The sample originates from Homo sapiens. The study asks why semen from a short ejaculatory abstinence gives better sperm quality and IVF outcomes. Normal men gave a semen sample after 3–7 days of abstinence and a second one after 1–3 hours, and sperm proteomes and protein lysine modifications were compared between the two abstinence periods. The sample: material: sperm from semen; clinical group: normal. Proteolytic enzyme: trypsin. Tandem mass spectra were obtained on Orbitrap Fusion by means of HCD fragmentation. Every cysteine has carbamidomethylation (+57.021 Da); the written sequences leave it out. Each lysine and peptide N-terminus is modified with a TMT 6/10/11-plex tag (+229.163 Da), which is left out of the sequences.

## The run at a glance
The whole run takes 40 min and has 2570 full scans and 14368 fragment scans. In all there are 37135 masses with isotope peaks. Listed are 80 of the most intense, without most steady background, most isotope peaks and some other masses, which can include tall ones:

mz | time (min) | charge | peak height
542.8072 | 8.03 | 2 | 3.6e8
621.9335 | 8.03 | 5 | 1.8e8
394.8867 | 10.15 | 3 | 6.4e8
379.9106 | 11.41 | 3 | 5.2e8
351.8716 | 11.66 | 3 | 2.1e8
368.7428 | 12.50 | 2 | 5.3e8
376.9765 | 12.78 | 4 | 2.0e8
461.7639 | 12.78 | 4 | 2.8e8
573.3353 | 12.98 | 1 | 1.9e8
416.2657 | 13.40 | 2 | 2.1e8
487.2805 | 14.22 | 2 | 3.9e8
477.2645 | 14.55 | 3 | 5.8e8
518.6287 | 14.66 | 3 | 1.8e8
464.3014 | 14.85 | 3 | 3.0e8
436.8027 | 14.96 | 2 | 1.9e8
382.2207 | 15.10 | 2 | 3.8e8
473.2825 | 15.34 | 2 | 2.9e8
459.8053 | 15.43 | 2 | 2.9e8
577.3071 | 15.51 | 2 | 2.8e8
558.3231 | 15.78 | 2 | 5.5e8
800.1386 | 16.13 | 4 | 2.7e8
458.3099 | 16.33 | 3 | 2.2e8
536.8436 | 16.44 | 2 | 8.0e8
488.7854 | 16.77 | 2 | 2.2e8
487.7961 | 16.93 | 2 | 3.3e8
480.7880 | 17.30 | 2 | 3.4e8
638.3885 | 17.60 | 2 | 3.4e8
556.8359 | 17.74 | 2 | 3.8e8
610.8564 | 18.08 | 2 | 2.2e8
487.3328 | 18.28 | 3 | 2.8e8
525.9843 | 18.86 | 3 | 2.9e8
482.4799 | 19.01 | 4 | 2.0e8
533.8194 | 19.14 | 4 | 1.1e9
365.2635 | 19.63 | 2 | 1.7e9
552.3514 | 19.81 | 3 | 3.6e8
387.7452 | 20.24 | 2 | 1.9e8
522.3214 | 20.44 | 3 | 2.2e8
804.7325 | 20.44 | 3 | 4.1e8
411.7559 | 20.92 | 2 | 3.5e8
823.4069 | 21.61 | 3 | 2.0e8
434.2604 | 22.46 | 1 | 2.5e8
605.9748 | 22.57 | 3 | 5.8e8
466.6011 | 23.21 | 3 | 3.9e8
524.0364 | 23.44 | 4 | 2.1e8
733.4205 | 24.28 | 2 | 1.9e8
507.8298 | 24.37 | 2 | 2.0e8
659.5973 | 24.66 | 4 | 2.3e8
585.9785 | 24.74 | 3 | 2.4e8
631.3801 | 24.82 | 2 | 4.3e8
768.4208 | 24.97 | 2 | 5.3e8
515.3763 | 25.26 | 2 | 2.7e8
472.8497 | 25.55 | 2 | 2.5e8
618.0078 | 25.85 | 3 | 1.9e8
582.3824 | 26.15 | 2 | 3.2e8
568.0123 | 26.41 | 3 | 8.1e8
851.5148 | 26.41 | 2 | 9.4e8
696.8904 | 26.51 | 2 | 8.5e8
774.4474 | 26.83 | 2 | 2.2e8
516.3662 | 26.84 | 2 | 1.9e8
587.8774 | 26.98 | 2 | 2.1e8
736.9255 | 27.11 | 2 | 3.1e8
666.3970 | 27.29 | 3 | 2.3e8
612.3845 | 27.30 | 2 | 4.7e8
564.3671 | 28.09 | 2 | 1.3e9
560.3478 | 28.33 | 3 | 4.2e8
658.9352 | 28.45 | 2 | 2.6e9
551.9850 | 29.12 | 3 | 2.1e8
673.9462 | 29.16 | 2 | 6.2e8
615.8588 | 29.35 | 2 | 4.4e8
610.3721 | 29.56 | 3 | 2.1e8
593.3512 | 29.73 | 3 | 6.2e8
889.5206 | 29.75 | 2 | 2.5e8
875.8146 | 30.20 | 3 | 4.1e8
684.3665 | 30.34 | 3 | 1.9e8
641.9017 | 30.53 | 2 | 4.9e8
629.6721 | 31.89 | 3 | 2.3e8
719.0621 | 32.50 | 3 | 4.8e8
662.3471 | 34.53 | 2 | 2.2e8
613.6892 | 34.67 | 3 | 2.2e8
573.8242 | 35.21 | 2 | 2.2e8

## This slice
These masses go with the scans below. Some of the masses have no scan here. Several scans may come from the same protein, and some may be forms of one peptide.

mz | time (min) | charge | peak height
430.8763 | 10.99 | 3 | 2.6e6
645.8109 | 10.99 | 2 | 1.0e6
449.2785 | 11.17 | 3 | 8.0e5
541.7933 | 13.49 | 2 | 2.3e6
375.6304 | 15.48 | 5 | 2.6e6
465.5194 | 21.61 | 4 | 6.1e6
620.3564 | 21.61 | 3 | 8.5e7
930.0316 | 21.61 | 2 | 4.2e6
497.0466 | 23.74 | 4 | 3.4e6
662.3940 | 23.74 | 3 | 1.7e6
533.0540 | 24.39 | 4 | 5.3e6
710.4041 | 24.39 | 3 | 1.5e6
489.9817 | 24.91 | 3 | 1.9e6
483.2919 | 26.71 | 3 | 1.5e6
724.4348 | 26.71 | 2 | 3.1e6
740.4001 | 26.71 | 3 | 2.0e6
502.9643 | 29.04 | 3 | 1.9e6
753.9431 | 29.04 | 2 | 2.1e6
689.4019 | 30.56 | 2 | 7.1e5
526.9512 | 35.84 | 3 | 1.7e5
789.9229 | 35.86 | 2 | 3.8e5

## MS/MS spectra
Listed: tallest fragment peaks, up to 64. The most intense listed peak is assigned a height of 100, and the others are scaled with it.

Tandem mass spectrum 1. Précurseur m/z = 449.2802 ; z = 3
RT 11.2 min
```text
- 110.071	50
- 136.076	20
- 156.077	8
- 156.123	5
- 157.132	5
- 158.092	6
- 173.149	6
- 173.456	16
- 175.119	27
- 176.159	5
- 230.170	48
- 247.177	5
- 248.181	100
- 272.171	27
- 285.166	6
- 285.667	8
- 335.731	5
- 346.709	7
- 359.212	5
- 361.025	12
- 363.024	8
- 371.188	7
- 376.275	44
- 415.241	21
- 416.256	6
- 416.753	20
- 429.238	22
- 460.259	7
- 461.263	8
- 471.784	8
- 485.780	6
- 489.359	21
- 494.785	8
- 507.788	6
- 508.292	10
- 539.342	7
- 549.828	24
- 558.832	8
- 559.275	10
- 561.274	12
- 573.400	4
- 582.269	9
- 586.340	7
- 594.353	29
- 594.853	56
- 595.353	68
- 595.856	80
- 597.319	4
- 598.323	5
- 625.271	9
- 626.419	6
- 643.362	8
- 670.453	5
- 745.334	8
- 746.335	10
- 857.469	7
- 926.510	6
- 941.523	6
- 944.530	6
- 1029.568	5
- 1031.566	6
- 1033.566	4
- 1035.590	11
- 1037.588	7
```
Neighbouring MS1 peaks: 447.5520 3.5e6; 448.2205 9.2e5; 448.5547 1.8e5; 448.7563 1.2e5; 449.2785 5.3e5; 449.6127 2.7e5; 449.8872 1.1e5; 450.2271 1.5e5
Ion assignments: no assignments
Putative peptide: unassigned

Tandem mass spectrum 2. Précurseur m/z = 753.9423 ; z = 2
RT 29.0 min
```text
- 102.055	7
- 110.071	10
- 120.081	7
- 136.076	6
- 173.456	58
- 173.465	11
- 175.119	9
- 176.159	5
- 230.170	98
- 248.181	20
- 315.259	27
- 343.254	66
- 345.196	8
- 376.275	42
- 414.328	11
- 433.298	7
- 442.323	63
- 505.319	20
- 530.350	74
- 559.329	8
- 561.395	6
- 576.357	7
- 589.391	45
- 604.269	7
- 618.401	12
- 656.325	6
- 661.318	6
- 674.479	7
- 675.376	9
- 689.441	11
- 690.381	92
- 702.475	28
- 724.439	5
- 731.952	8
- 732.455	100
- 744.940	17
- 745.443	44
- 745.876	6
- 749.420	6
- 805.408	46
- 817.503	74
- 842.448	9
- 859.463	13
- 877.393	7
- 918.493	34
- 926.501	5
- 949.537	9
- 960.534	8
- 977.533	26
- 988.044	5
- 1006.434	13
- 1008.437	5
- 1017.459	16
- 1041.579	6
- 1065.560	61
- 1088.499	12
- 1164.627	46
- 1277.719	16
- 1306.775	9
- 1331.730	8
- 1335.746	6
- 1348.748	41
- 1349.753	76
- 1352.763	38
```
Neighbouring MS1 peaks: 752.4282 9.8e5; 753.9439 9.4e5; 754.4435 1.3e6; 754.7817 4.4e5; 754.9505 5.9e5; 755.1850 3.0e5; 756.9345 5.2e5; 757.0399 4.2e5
Ion assignments: [(376.275, "y1 +K"), (433.298, "y2 +G"), (530.350, "y3 +P"), (690.381, "y4 +C"), (805.408, "y5 +D"), (918.493, "y6 +I"), (1065.560, "y7 +F"), (1164.627, "y8 +V"), (343.254, "b1 +L"), (442.323, "b2 +V"), (589.391, "b3 +F"), (702.475, "b4 +I"), (817.503, "b5 +D"), (977.533, "b6 +C"), (315.259, "a1"), (414.328, "a2"), (561.395, "a3"), (674.479, "a4"), (949.537, "a6"), (744.940, "prec-H2O^2+"), (120.081, "immonium F"), (230.170, "cleaved tag")]
Putative peptide: LVFIDCPGK
Est. probability: 99%
From: Neurofibromin (NF1, P21359)

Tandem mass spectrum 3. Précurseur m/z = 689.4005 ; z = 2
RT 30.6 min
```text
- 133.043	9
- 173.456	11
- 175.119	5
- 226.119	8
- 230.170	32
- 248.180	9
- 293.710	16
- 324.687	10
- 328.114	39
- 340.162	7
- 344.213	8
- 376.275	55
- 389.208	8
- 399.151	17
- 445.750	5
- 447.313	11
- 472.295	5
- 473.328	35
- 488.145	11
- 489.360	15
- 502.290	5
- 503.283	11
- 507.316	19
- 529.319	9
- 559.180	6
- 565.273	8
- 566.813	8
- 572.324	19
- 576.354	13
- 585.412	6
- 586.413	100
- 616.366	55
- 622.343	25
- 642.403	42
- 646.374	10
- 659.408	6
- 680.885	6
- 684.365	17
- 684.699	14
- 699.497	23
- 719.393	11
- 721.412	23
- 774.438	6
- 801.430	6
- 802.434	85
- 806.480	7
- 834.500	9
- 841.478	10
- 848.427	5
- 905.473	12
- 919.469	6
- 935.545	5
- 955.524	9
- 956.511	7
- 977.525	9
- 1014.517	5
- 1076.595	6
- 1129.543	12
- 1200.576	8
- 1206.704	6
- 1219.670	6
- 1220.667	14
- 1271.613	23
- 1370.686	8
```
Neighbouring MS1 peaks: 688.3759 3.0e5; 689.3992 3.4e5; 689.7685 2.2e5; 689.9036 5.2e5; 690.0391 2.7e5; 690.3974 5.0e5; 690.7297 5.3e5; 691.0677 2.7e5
Ion assignments: [(376.275, "y1 +K"), (473.328, "y2 +P"), (659.408, "y3 +W"), (806.480, "y4 +F"), (344.213, "b1 +N"), (572.324, "b3 +LD"), (719.393, "b4 +F"), (905.473, "b5 +W"), (680.885, "prec-NH3^2+"), (230.170, "cleaved tag")]
Putative peptide: NLDFWPK
Est. probability: 99%
From: Protein unc-13 homolog B (UNC13B, O14795)

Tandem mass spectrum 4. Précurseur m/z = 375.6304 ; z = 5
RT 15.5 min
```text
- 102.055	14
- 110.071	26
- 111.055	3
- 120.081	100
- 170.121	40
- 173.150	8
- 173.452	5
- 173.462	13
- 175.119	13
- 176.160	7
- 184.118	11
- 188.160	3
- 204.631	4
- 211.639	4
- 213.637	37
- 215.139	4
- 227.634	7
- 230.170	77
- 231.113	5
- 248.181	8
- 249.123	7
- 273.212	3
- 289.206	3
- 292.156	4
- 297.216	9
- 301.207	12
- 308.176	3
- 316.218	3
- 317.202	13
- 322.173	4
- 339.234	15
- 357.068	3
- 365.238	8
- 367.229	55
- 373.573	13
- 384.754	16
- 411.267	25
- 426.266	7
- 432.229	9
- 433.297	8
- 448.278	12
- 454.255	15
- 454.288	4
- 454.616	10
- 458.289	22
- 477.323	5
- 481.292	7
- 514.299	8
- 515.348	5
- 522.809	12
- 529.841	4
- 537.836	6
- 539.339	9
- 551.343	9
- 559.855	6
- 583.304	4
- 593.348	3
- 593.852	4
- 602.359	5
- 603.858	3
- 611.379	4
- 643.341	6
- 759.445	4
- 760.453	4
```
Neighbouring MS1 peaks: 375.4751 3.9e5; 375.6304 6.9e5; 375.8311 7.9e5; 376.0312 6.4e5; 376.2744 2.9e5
Ion assignments: [(175.119, "y1 +R"), (297.216, "y3^3+ +KK"), (559.855, "y6^2+ +GGD"), (373.573, "y6^3+"), (411.267, "y7^3+ +L"), (367.229, "b1 +H"), (184.118, "b1^2+"), (514.299, "b2 +F"), (643.341, "b3 +E"), (322.173, "b3^2+"), (515.348, "y2-NH3"), (551.343, "y6-NH3^2+"), (339.234, "a1"), (102.055, "immonium E"), (110.071, "immonium H"), (120.081, "immonium F"), (230.170, "cleaved tag")]
Putative peptide: HFELGGDKKR
Est. probability: 95%
From: Large ribosomal subunit protein eL42 (RPL36A, P83881) (or a close relative)

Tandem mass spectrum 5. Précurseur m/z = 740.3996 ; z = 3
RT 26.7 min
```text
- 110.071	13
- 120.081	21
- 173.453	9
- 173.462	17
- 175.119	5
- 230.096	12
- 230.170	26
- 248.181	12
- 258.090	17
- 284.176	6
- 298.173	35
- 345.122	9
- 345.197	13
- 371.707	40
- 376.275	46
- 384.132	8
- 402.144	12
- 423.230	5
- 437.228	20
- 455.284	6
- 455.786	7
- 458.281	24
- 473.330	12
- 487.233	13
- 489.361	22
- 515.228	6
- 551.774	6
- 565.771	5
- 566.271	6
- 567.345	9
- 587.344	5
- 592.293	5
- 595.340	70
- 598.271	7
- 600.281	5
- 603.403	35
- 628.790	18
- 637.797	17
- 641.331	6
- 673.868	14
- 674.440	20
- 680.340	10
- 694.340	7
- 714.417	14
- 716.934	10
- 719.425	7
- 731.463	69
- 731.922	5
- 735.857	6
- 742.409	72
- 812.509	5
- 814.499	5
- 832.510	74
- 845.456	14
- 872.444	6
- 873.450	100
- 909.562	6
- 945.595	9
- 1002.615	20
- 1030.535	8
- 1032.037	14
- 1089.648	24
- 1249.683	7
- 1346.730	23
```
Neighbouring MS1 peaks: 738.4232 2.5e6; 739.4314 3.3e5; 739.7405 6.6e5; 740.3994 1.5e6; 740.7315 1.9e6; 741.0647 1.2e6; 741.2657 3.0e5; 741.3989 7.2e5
Ion assignments: [(376.275, "y1 +K"), (489.361, "y2 +I"), (603.403, "y3 +N"), (674.440, "y4 +A"), (731.463, "y5 +G"), (832.510, "y6 +T"), (945.595, "y7 +L"), (1002.615, "y8 +G"), (1089.648, "y9 +S"), (1249.683, "y10 +C"), (1346.730, "y11 +P"), (673.868, "y11^2+"), (345.197, "b1 +D"), (458.281, "b2 +I"), (595.340, "b3 +H"), (298.173, "b3^2+"), (742.409, "b4 +F"), (371.707, "b4^2+"), (873.450, "b5 +M"), (437.228, "b5^2+"), (565.771, "b7^2+ +PC"), (637.797, "b9^2+ +SG"), (694.340, "b10^2+ +L"), (814.499, "y6-H2O"), (872.444, "y14-H2O^2+"), (600.281, "b8-H2O^2+"), (628.790, "b9-H2O^2+"), (735.857, "b11-H2O^2+"), (567.345, "a3"), (714.417, "a4"), (845.456, "a5"), (230.096, "int PC-CO"), (258.090, "int PC"), (345.122, "int PCS"), (402.144, "int PCSG"), (515.228, "int PCSGL"), (110.071, "immonium H"), (120.081, "immonium F"), (230.170, "cleaved tag"), (566.271, "b7^2+ M+1")]
Putative peptide: DIHFMPCSGLTGANIK
Est. probability: 50%
Also possible: DIHFMPCSGLTGANLK (confidence 50%)
These differ only by I and L, which have the same mass.
From: Eukaryotic peptide chain release factor GTP-binding subunit ERF3A (GSPT1, P15170) (or a close relative)

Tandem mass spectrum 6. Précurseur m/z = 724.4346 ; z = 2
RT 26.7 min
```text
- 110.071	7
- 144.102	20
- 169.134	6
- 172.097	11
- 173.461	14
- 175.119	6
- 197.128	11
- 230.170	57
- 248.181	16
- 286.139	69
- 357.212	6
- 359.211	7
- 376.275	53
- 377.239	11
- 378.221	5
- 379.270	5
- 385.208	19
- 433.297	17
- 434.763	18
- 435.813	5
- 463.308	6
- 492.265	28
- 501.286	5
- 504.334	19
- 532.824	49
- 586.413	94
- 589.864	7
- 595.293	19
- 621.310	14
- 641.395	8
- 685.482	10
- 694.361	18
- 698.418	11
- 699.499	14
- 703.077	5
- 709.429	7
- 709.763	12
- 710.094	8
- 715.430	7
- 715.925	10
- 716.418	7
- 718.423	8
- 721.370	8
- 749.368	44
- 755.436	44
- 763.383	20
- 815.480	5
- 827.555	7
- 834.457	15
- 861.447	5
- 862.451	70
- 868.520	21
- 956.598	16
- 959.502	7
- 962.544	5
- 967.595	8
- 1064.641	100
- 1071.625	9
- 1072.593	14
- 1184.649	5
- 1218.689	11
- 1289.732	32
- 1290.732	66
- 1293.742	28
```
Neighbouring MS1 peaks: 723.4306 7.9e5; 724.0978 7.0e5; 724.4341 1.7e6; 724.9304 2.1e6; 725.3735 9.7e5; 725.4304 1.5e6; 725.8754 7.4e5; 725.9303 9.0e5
Ion assignments: [(376.275, "y1 +K"), (586.413, "y3 +PI"), (699.499, "y4 +L"), (827.555, "y5 +Q"), (956.598, "y6 +E"), (1071.625, "y7 +D"), (377.239, "b1 +F"), (492.265, "b2 +D"), (621.310, "b3 +E"), (749.368, "b4 +Q"), (862.451, "b5 +L"), (959.502, "b6 +P"), (1072.593, "b7 +I"), (721.370, "a4"), (834.457, "a5"), (715.430, "prec-H2O^2+"), (715.925, "prec-NH3^2+"), (230.170, "cleaved tag")]
Putative peptide: FDEQLPIK
Est. probability: 99%
From: Neurofibromin (NF1, P21359)

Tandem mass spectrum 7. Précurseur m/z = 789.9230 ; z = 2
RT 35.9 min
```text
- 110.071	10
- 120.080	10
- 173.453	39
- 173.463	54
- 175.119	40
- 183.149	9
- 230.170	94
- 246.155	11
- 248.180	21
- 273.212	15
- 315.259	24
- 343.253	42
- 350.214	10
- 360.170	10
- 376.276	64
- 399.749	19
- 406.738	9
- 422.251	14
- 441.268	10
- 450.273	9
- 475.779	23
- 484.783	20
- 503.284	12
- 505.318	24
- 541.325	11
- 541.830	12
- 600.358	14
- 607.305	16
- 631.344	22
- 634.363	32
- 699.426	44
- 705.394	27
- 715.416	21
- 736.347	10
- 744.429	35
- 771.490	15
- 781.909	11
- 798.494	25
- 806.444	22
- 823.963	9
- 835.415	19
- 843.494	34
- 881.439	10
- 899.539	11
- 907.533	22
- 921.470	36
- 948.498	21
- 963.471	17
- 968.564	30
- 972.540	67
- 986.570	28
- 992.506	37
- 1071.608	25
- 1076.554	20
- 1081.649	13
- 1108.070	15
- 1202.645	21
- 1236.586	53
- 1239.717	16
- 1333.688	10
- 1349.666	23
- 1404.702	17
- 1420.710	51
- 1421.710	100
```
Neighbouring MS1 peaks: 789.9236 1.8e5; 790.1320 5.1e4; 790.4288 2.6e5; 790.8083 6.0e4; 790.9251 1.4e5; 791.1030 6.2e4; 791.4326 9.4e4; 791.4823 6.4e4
Ion assignments: [(175.119, "y1 +R"), (246.155, "y2 +A"), (607.305, "y5 +VMM"), (736.347, "y6 +E"), (835.415, "y7 +V"), (948.498, "y8 +L"), (1076.554, "y9 +Q"), (1236.586, "y10 +C"), (343.253, "b1 +L"), (503.284, "b2 +C"), (631.344, "b3 +Q"), (744.429, "b4 +L"), (843.494, "b5 +V"), (972.540, "b6 +E"), (1071.608, "b7 +V"), (1202.645, "b8 +M"), (1333.688, "b9 +M"), (360.170, "y3-NH3"), (315.259, "a1"), (441.268, "int LVEV"), (230.170, "cleaved tag")]
Putative peptide: LCQLVEVMMAR
Est. probability: 99%
From: Neurofibromin (NF1, P21359)

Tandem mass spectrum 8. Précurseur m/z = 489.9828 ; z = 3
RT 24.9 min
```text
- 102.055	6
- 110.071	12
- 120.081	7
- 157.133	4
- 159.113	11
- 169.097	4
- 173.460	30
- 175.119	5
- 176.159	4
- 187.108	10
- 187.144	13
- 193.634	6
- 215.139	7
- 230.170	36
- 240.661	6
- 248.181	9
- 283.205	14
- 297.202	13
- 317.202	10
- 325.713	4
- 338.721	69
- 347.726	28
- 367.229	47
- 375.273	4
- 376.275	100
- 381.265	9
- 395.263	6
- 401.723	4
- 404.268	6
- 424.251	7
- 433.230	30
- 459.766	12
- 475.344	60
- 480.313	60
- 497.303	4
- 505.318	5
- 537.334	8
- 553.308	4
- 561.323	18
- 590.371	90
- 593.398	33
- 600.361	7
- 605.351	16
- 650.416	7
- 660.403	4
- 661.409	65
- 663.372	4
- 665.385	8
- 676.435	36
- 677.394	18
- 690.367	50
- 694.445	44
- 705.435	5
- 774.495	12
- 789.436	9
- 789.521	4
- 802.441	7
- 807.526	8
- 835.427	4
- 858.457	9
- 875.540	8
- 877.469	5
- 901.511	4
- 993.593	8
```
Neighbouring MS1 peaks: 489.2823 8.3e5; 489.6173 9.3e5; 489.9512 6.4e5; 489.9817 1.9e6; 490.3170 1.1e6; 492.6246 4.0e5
Ion assignments: [(376.275, "y1 +K"), (475.344, "y2 +V"), (590.371, "y3 +D"), (661.409, "y4 +A"), (774.495, "y5 +L"), (875.540, "y6 +T"), (367.229, "b1 +H"), (480.313, "b2 +L"), (240.661, "b2^2+"), (593.398, "b3 +L"), (297.202, "b3^2+"), (694.445, "b4 +T"), (347.726, "b4^2+"), (807.526, "b5 +L"), (404.268, "b5^2+"), (993.593, "b7 +AD"), (497.303, "b7^2+"), (676.435, "b4-H2O"), (338.721, "b4-H2O^2+"), (789.521, "b5-H2O"), (395.263, "b5-H2O^2+"), (187.144, "int LT-CO"), (215.139, "int LT"), (110.071, "immonium H"), (230.170, "cleaved tag")]
Putative peptide: HLLTLADVK
Est. probability: 99%
From: E3 ubiquitin-protein ligase RNF213 (RNF213, Q63HN8)

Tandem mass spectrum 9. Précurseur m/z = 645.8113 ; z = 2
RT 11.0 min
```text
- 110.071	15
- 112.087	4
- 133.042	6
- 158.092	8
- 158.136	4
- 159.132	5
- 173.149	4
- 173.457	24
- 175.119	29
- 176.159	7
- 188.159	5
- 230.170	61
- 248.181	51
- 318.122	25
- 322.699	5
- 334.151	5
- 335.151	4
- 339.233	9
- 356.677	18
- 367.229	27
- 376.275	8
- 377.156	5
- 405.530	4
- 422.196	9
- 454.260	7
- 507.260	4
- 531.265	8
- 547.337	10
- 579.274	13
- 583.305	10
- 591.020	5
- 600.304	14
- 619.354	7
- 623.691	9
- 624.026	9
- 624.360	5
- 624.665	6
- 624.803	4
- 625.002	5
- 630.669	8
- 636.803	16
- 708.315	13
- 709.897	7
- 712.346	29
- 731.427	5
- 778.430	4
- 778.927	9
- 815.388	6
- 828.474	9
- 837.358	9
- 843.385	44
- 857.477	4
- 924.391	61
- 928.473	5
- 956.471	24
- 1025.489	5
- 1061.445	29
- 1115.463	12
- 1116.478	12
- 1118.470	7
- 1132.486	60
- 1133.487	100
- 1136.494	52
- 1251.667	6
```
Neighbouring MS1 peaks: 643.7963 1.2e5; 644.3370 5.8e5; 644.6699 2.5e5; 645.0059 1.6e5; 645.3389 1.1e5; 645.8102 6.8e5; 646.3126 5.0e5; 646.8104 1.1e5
Ion assignments: [(175.119, "y1 +R"), (335.151, "y2 +C"), (579.274, "y4 +MI"), (708.315, "y5 +E"), (837.358, "y6 +E"), (924.391, "y7 +S"), (367.229, "b1 +H"), (454.260, "b2 +S"), (583.305, "b3 +E"), (712.346, "b4 +E"), (356.677, "b4^2+"), (843.385, "b5 +M"), (422.196, "b5^2+"), (956.471, "b6 +I"), (158.092, "y1-NH3"), (318.122, "y2-NH3"), (339.233, "a1"), (815.388, "a5"), (928.473, "a6"), (636.803, "prec-H2O^2+"), (110.071, "immonium H"), (112.087, "immonium R-NH3"), (133.042, "immonium C(cam)"), (230.170, "cleaved tag")]
Putative peptide: HSEEMICR
Est. probability: 99%
From: E3 ubiquitin-protein ligase RNF213 (RNF213, Q63HN8)

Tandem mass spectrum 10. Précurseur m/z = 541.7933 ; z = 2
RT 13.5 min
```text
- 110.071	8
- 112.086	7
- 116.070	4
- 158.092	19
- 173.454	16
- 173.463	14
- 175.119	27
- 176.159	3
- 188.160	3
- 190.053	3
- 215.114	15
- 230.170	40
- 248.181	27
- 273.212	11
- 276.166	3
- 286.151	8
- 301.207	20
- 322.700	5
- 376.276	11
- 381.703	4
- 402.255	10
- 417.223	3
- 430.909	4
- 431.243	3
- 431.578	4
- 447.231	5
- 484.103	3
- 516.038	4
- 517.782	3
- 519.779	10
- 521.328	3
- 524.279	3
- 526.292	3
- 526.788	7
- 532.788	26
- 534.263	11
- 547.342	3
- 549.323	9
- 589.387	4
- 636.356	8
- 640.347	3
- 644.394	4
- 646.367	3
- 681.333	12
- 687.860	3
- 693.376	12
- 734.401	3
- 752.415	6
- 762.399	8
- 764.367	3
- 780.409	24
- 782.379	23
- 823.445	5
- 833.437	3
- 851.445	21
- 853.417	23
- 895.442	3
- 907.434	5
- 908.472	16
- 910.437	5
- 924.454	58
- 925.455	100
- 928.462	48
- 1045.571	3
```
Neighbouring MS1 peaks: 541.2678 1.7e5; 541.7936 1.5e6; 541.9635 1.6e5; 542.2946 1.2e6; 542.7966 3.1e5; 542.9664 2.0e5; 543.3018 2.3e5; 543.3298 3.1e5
Ion assignments: [(175.119, "y1 +R"), (447.231, "y5"), (534.263, "y6 +S"), (681.333, "y7 +F"), (782.379, "y8 +T"), (301.207, "b1 +A"), (402.255, "b2 +T"), (549.323, "b3 +F"), (636.356, "b4 +S"), (693.376, "b5 +G"), (780.409, "b6 +S"), (851.445, "b7 +A"), (908.472, "b8 +G"), (158.092, "y1-NH3"), (215.114, "y2-NH3"), (286.151, "y3-NH3"), (764.367, "y8-H2O"), (762.399, "b6-H2O"), (833.437, "b7-H2O"), (273.212, "a1"), (521.328, "a3"), (752.415, "a6"), (823.445, "a7"), (532.788, "prec-H2O^2+"), (112.086, "immonium R-NH3"), (230.170, "cleaved tag")]
Putative peptide: ATFSGSAGR
Est. probability: 99%
From: Insulin receptor substrate 2 (IRS2, Q9Y4H2)

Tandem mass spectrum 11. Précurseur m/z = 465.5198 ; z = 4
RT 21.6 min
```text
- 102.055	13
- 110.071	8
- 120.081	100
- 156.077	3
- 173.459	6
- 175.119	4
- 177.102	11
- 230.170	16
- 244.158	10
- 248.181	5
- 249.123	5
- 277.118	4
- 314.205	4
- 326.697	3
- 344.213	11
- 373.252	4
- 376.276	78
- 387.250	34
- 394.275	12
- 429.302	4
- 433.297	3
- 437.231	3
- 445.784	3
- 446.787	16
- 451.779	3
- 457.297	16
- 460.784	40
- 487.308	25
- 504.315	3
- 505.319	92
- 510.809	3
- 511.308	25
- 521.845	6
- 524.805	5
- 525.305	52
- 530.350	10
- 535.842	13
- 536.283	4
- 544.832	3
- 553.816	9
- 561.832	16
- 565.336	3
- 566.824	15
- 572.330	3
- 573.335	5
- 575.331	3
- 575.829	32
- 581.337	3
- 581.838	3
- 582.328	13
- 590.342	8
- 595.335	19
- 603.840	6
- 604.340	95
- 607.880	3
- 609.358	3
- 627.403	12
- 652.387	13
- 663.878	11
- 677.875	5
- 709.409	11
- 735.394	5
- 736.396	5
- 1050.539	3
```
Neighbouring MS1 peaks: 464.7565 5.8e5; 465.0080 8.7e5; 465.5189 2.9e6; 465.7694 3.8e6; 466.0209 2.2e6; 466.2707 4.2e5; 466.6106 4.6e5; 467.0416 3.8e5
Ion assignments: [(376.276, "y1 +K"), (505.319, "y2 +E"), (652.387, "y3 +F"), (326.697, "y3^2+"), (709.409, "y4 +G"), (387.250, "b3^2+ +KGE"), (460.784, "b4^2+ +F"), (525.305, "b5^2+ +E"), (575.829, "b6^2+ +T"), (604.340, "b7^2+ +G"), (677.875, "b8^2+ +F"), (487.308, "y2-H2O"), (244.158, "y2-H2O^2+"), (451.779, "b4-H2O^2+"), (566.824, "b6-H2O^2+"), (595.335, "b7-H2O^2+"), (249.123, "int EF-CO"), (277.118, "int EF"), (102.055, "immonium E"), (120.081, "immonium F"), (230.170, "cleaved tag")]
Putative peptide: KGEFETGFEK
Est. probability: 99%
From: Eukaryotic peptide chain release factor GTP-binding subunit ERF3A (GSPT1, P15170) (or a close relative)

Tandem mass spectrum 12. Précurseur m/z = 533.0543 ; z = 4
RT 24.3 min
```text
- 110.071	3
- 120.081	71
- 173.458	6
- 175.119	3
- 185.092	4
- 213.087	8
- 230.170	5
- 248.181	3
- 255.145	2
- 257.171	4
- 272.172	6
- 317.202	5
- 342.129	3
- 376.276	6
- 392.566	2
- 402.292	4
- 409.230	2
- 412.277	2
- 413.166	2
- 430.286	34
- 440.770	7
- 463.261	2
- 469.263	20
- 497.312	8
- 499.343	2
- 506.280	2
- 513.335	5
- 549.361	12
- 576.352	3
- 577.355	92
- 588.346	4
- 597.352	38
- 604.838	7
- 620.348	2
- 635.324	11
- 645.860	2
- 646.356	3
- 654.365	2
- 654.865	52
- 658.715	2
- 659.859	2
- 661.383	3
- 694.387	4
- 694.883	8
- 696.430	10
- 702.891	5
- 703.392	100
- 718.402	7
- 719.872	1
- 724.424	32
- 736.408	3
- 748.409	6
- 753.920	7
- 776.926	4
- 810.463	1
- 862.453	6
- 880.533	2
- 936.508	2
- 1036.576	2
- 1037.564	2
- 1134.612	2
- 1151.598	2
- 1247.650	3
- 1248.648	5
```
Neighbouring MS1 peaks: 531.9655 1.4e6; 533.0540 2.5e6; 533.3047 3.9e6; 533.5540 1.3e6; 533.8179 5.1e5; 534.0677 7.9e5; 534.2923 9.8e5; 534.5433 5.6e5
Ion assignments: [(175.119, "y1 +R"), (272.172, "y2 +P"), (409.230, "y3 +H"), (880.533, "y5 +NK"), (440.770, "y5^2+"), (497.312, "y6^2+ +I"), (597.352, "y8^2+ +EA"), (654.865, "y9^2+ +D"), (703.392, "y10^2+ +P"), (469.263, "y10^3+"), (776.926, "y11^2+ +F"), (317.202, "b1 +S"), (430.286, "b2 +L"), (577.355, "b3 +F"), (724.424, "b4 +F"), (936.508, "b6 +PD"), (255.145, "y2-NH3"), (588.346, "y8-H2O^2+"), (645.860, "y9-H2O^2+"), (646.356, "y9-NH3^2+"), (694.387, "y10-H2O^2+"), (694.883, "y10-NH3^2+"), (412.277, "b2-H2O"), (402.292, "a2"), (549.361, "a3"), (696.430, "a4"), (185.092, "int PD-CO"), (213.087, "int PD"), (342.129, "int PDE"), (413.166, "int PDEA"), (110.071, "immonium H"), (120.081, "immonium F"), (230.170, "cleaved tag")]
Putative peptide: SLFFPDEAINKHPR
Est. probability: 99%
From: Glutamate--cysteine ligase catalytic subunit (GCLC, P48506)

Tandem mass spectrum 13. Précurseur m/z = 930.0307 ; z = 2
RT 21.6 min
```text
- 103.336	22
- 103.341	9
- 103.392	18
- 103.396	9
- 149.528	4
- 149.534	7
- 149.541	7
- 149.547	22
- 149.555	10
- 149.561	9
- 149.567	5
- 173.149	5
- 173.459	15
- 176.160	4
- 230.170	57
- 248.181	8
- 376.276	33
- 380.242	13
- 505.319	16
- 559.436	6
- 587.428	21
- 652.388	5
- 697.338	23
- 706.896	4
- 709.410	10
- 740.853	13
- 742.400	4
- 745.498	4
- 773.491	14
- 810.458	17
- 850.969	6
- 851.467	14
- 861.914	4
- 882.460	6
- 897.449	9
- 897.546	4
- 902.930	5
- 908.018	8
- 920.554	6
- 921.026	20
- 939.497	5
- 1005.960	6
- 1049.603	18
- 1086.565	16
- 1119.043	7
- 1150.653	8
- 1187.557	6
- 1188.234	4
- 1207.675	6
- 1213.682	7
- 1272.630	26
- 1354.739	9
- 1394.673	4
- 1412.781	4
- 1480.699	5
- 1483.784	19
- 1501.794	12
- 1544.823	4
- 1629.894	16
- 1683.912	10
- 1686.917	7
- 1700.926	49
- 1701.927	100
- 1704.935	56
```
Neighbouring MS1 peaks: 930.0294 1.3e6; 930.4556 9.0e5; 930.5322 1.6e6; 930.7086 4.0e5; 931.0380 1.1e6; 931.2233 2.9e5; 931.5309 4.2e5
Same neutral mass as scan 11, at another charge and at about the same time. The peaks in common include scan 11's y1, y2, y3 and y4.
Ion assignments: [(376.276, "y1 +K"), (505.319, "y2 +E"), (652.388, "y3 +F"), (709.410, "y4 +G"), (810.458, "y5 +T"), (939.497, "y6 +E"), (1086.565, "y7 +F"), (1272.630, "y9 +GE"), (587.428, "b1 +K"), (773.491, "b3 +GE"), (920.554, "b4 +F"), (1049.603, "b5 +E"), (1150.653, "b6 +T"), (1207.675, "b7 +G"), (1354.739, "b8 +F"), (1483.784, "b9 +E"), (742.400, "b9^2+"), (559.436, "a1"), (745.498, "a3"), (921.026, "prec-H2O^2+"), (230.170, "cleaved tag")]
Putative peptide: KGEFETGFEK
Est. probability: 99%
From: Eukaryotic peptide chain release factor GTP-binding subunit ERF3A (GSPT1, P15170) (or a close relative)

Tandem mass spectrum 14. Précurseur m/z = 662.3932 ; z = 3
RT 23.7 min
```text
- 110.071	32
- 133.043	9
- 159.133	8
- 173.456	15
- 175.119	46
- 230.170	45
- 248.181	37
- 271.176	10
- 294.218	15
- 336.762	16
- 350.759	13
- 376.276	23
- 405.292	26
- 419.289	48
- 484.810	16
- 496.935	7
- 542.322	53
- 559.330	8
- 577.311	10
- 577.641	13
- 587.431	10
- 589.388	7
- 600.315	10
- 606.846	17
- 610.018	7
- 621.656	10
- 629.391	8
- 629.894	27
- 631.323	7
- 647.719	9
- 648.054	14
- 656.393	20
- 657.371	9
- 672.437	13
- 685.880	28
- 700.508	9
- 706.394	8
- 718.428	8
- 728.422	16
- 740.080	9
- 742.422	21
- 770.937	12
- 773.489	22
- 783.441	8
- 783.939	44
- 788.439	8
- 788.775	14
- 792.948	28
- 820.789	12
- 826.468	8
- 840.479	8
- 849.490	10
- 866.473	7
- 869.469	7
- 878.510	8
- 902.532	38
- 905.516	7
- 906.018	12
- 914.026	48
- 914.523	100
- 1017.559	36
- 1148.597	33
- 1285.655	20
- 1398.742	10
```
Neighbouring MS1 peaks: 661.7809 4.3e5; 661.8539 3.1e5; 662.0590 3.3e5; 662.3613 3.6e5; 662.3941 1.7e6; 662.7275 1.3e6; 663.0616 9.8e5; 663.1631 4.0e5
Ion assignments: [(175.119, "y1 +R"), (672.437, "y6"), (773.489, "y7 +T"), (902.532, "y8 +E"), (1017.559, "y9 +D"), (1148.597, "y10 +M"), (1285.655, "y11 +H"), (1398.742, "y12 +I"), (587.431, "b1 +K"), (294.218, "b1^2+"), (700.508, "b2 +I"), (350.759, "b2^2+"), (419.289, "b3^2+ +H"), (484.810, "b4^2+ +M"), (542.322, "b5^2+ +D"), (606.846, "b6^2+ +E"), (657.371, "b7^2+ +T"), (685.880, "b8^2+ +G"), (742.422, "b9^2+ +L"), (792.948, "b10^2+ +T"), (849.490, "b11^2+ +I"), (271.176, "y2-NH3"), (783.939, "b10-H2O^2+"), (840.479, "b11-H2O^2+"), (656.393, "prec-H2O^3+"), (110.071, "immonium H"), (230.170, "cleaved tag")]
Putative peptide: KIHMDETGLTILR
Est. probability: 99%
From: Protein unc-13 homolog B (UNC13B, O14795)

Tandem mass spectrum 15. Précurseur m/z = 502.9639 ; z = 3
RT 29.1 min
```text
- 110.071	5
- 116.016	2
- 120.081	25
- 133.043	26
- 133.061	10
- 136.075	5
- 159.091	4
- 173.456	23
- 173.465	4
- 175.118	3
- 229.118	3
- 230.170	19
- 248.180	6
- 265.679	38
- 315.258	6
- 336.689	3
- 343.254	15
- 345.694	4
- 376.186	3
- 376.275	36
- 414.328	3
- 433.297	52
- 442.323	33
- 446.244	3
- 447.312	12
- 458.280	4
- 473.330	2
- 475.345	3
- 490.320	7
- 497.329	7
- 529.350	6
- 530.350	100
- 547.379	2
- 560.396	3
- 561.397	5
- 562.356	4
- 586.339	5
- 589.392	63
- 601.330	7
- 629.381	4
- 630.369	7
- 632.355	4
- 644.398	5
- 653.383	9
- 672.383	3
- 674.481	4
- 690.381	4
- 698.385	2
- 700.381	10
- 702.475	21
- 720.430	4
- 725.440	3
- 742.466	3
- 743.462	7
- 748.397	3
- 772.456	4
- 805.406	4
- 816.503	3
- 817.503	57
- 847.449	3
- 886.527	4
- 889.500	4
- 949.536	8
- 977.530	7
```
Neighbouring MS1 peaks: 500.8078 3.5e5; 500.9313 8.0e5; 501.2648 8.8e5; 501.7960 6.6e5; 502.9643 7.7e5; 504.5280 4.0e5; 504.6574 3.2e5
Same neutral mass as scan 2, in a different charge state and at about the same time. The peaks in common include that scan's b4, b5, b6, y1, y2, y3, y4 and y5.
Ion assignments: [(376.275, "y1 +K"), (433.297, "y2 +G"), (530.350, "y3 +P"), (265.679, "y3^2+"), (690.381, "y4 +C"), (345.694, "y4^2+"), (805.406, "y5 +D"), (343.254, "b1 +L"), (442.323, "b2 +V"), (589.392, "b3 +F"), (702.475, "b4 +I"), (817.503, "b5 +D"), (977.530, "b6 +C"), (315.258, "a1"), (414.328, "a2"), (561.397, "a3"), (674.481, "a4"), (949.536, "a6"), (229.118, "int ID"), (376.186, "int FID"), (120.081, "immonium F"), (133.043, "immonium C(cam)"), (230.170, "cleaved tag")]
Putative peptide: LVFIDCPGK
Est. probability: 99%
From: Neurofibromin (NF1, P21359)

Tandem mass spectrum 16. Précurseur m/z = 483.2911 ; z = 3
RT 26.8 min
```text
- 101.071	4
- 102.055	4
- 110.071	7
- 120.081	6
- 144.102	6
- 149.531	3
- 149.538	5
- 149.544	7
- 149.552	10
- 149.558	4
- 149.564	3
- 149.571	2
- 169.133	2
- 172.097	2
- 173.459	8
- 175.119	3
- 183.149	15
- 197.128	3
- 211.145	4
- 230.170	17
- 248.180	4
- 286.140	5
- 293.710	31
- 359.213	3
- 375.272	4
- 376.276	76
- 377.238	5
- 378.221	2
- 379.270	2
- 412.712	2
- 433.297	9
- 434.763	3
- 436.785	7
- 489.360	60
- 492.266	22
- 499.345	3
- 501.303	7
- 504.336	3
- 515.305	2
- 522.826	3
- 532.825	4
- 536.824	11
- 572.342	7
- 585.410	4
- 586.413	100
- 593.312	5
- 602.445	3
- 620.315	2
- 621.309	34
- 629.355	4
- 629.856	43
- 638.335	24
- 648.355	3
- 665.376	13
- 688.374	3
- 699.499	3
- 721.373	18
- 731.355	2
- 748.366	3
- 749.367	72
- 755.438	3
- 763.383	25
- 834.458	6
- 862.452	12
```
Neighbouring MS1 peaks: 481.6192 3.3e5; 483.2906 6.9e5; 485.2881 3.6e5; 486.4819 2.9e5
Same neutral mass as scan 6, at another charge and at about the same time. Shared peaks include that scan's b1, b2, b3, b4, b5, y1, y3 and y4.
Ion assignments: [(376.276, "y1 +K"), (489.360, "y2 +I"), (586.413, "y3 +P"), (293.710, "y3^2+"), (699.499, "y4 +L"), (377.238, "b1 +F"), (492.266, "b2 +D"), (621.309, "b3 +E"), (749.367, "b4 +Q"), (862.452, "b5 +L"), (731.355, "b4-H2O"), (593.312, "a3"), (721.373, "a4"), (834.458, "a5"), (183.149, "int LP-CO"), (211.145, "int LP"), (101.071, "immonium Q"), (102.055, "immonium E"), (120.081, "immonium F"), (230.170, "cleaved tag")]
Putative peptide: FDEQLPIK
Est. probability: 99%
From: Neurofibromin (NF1, P21359)

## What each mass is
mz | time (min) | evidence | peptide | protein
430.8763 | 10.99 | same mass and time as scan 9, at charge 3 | HSEEMICR | RNF213
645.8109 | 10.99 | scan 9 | HSEEMICR | RNF213
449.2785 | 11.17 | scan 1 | unlabelled | -
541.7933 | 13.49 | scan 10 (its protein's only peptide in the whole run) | ATFSGSAGR | IRS2 (rests on one peptide)
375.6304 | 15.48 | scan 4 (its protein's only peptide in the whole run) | HFELGGDKKR | RPL36A (or a close relative) (rests on one peptide)
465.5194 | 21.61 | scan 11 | KGEFETGFEK | GSPT1 (or a close relative)
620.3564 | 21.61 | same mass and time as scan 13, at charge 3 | KGEFETGFEK | GSPT1 (or a close relative)
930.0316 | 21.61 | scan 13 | KGEFETGFEK | GSPT1 (or a close relative)
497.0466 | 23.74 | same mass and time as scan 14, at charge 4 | KIHMDETGLTILR | UNC13B
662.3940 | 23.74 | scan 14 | KIHMDETGLTILR | UNC13B
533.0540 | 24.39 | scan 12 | SLFFPDEAINKHPR | GCLC
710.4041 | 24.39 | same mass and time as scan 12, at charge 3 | SLFFPDEAINKHPR | GCLC
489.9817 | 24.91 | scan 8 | HLLTLADVK | RNF213
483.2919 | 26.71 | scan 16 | FDEQLPIK | NF1
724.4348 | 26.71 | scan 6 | FDEQLPIK | NF1
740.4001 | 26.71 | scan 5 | DIHFMPCSGLTGANIK (I or L uncertain) | GSPT1 (or a close relative)
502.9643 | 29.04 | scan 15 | LVFIDCPGK | NF1
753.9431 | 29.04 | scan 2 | LVFIDCPGK | NF1
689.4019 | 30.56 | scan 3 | NLDFWPK | UNC13B
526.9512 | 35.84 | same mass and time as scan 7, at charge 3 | LCQLVEVMMAR | NF1
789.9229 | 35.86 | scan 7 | LCQLVEVMMAR | NF1

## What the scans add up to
- Scans 2, 6, 7, 15 and 16: 3 peptides of Neurofibromin (NF1, P21359). These scans cover residues 17-24, 1015-1025 and 1706-1714 of its 2839 residues.
- Scans 3 and 14: 2 peptides of Protein unc-13 homolog B (UNC13B, O14795). These scans cover residues 964-970 and 1551-1563 of its 1591 residues.
- Scans 5, 11 and 13: 2 peptides of Eukaryotic peptide chain release factor GTP-binding subunit ERF3A (GSPT1, P15170). These scans cover residues 187-196 and 255-270 of its 499 residues. Each could also come from a close relative.
- Scans 8 and 9: 2 peptides of E3 ubiquitin-protein ligase RNF213 (RNF213, Q63HN8). These scans cover residues 1050-1058 and 2530-2537 of its 5207 residues.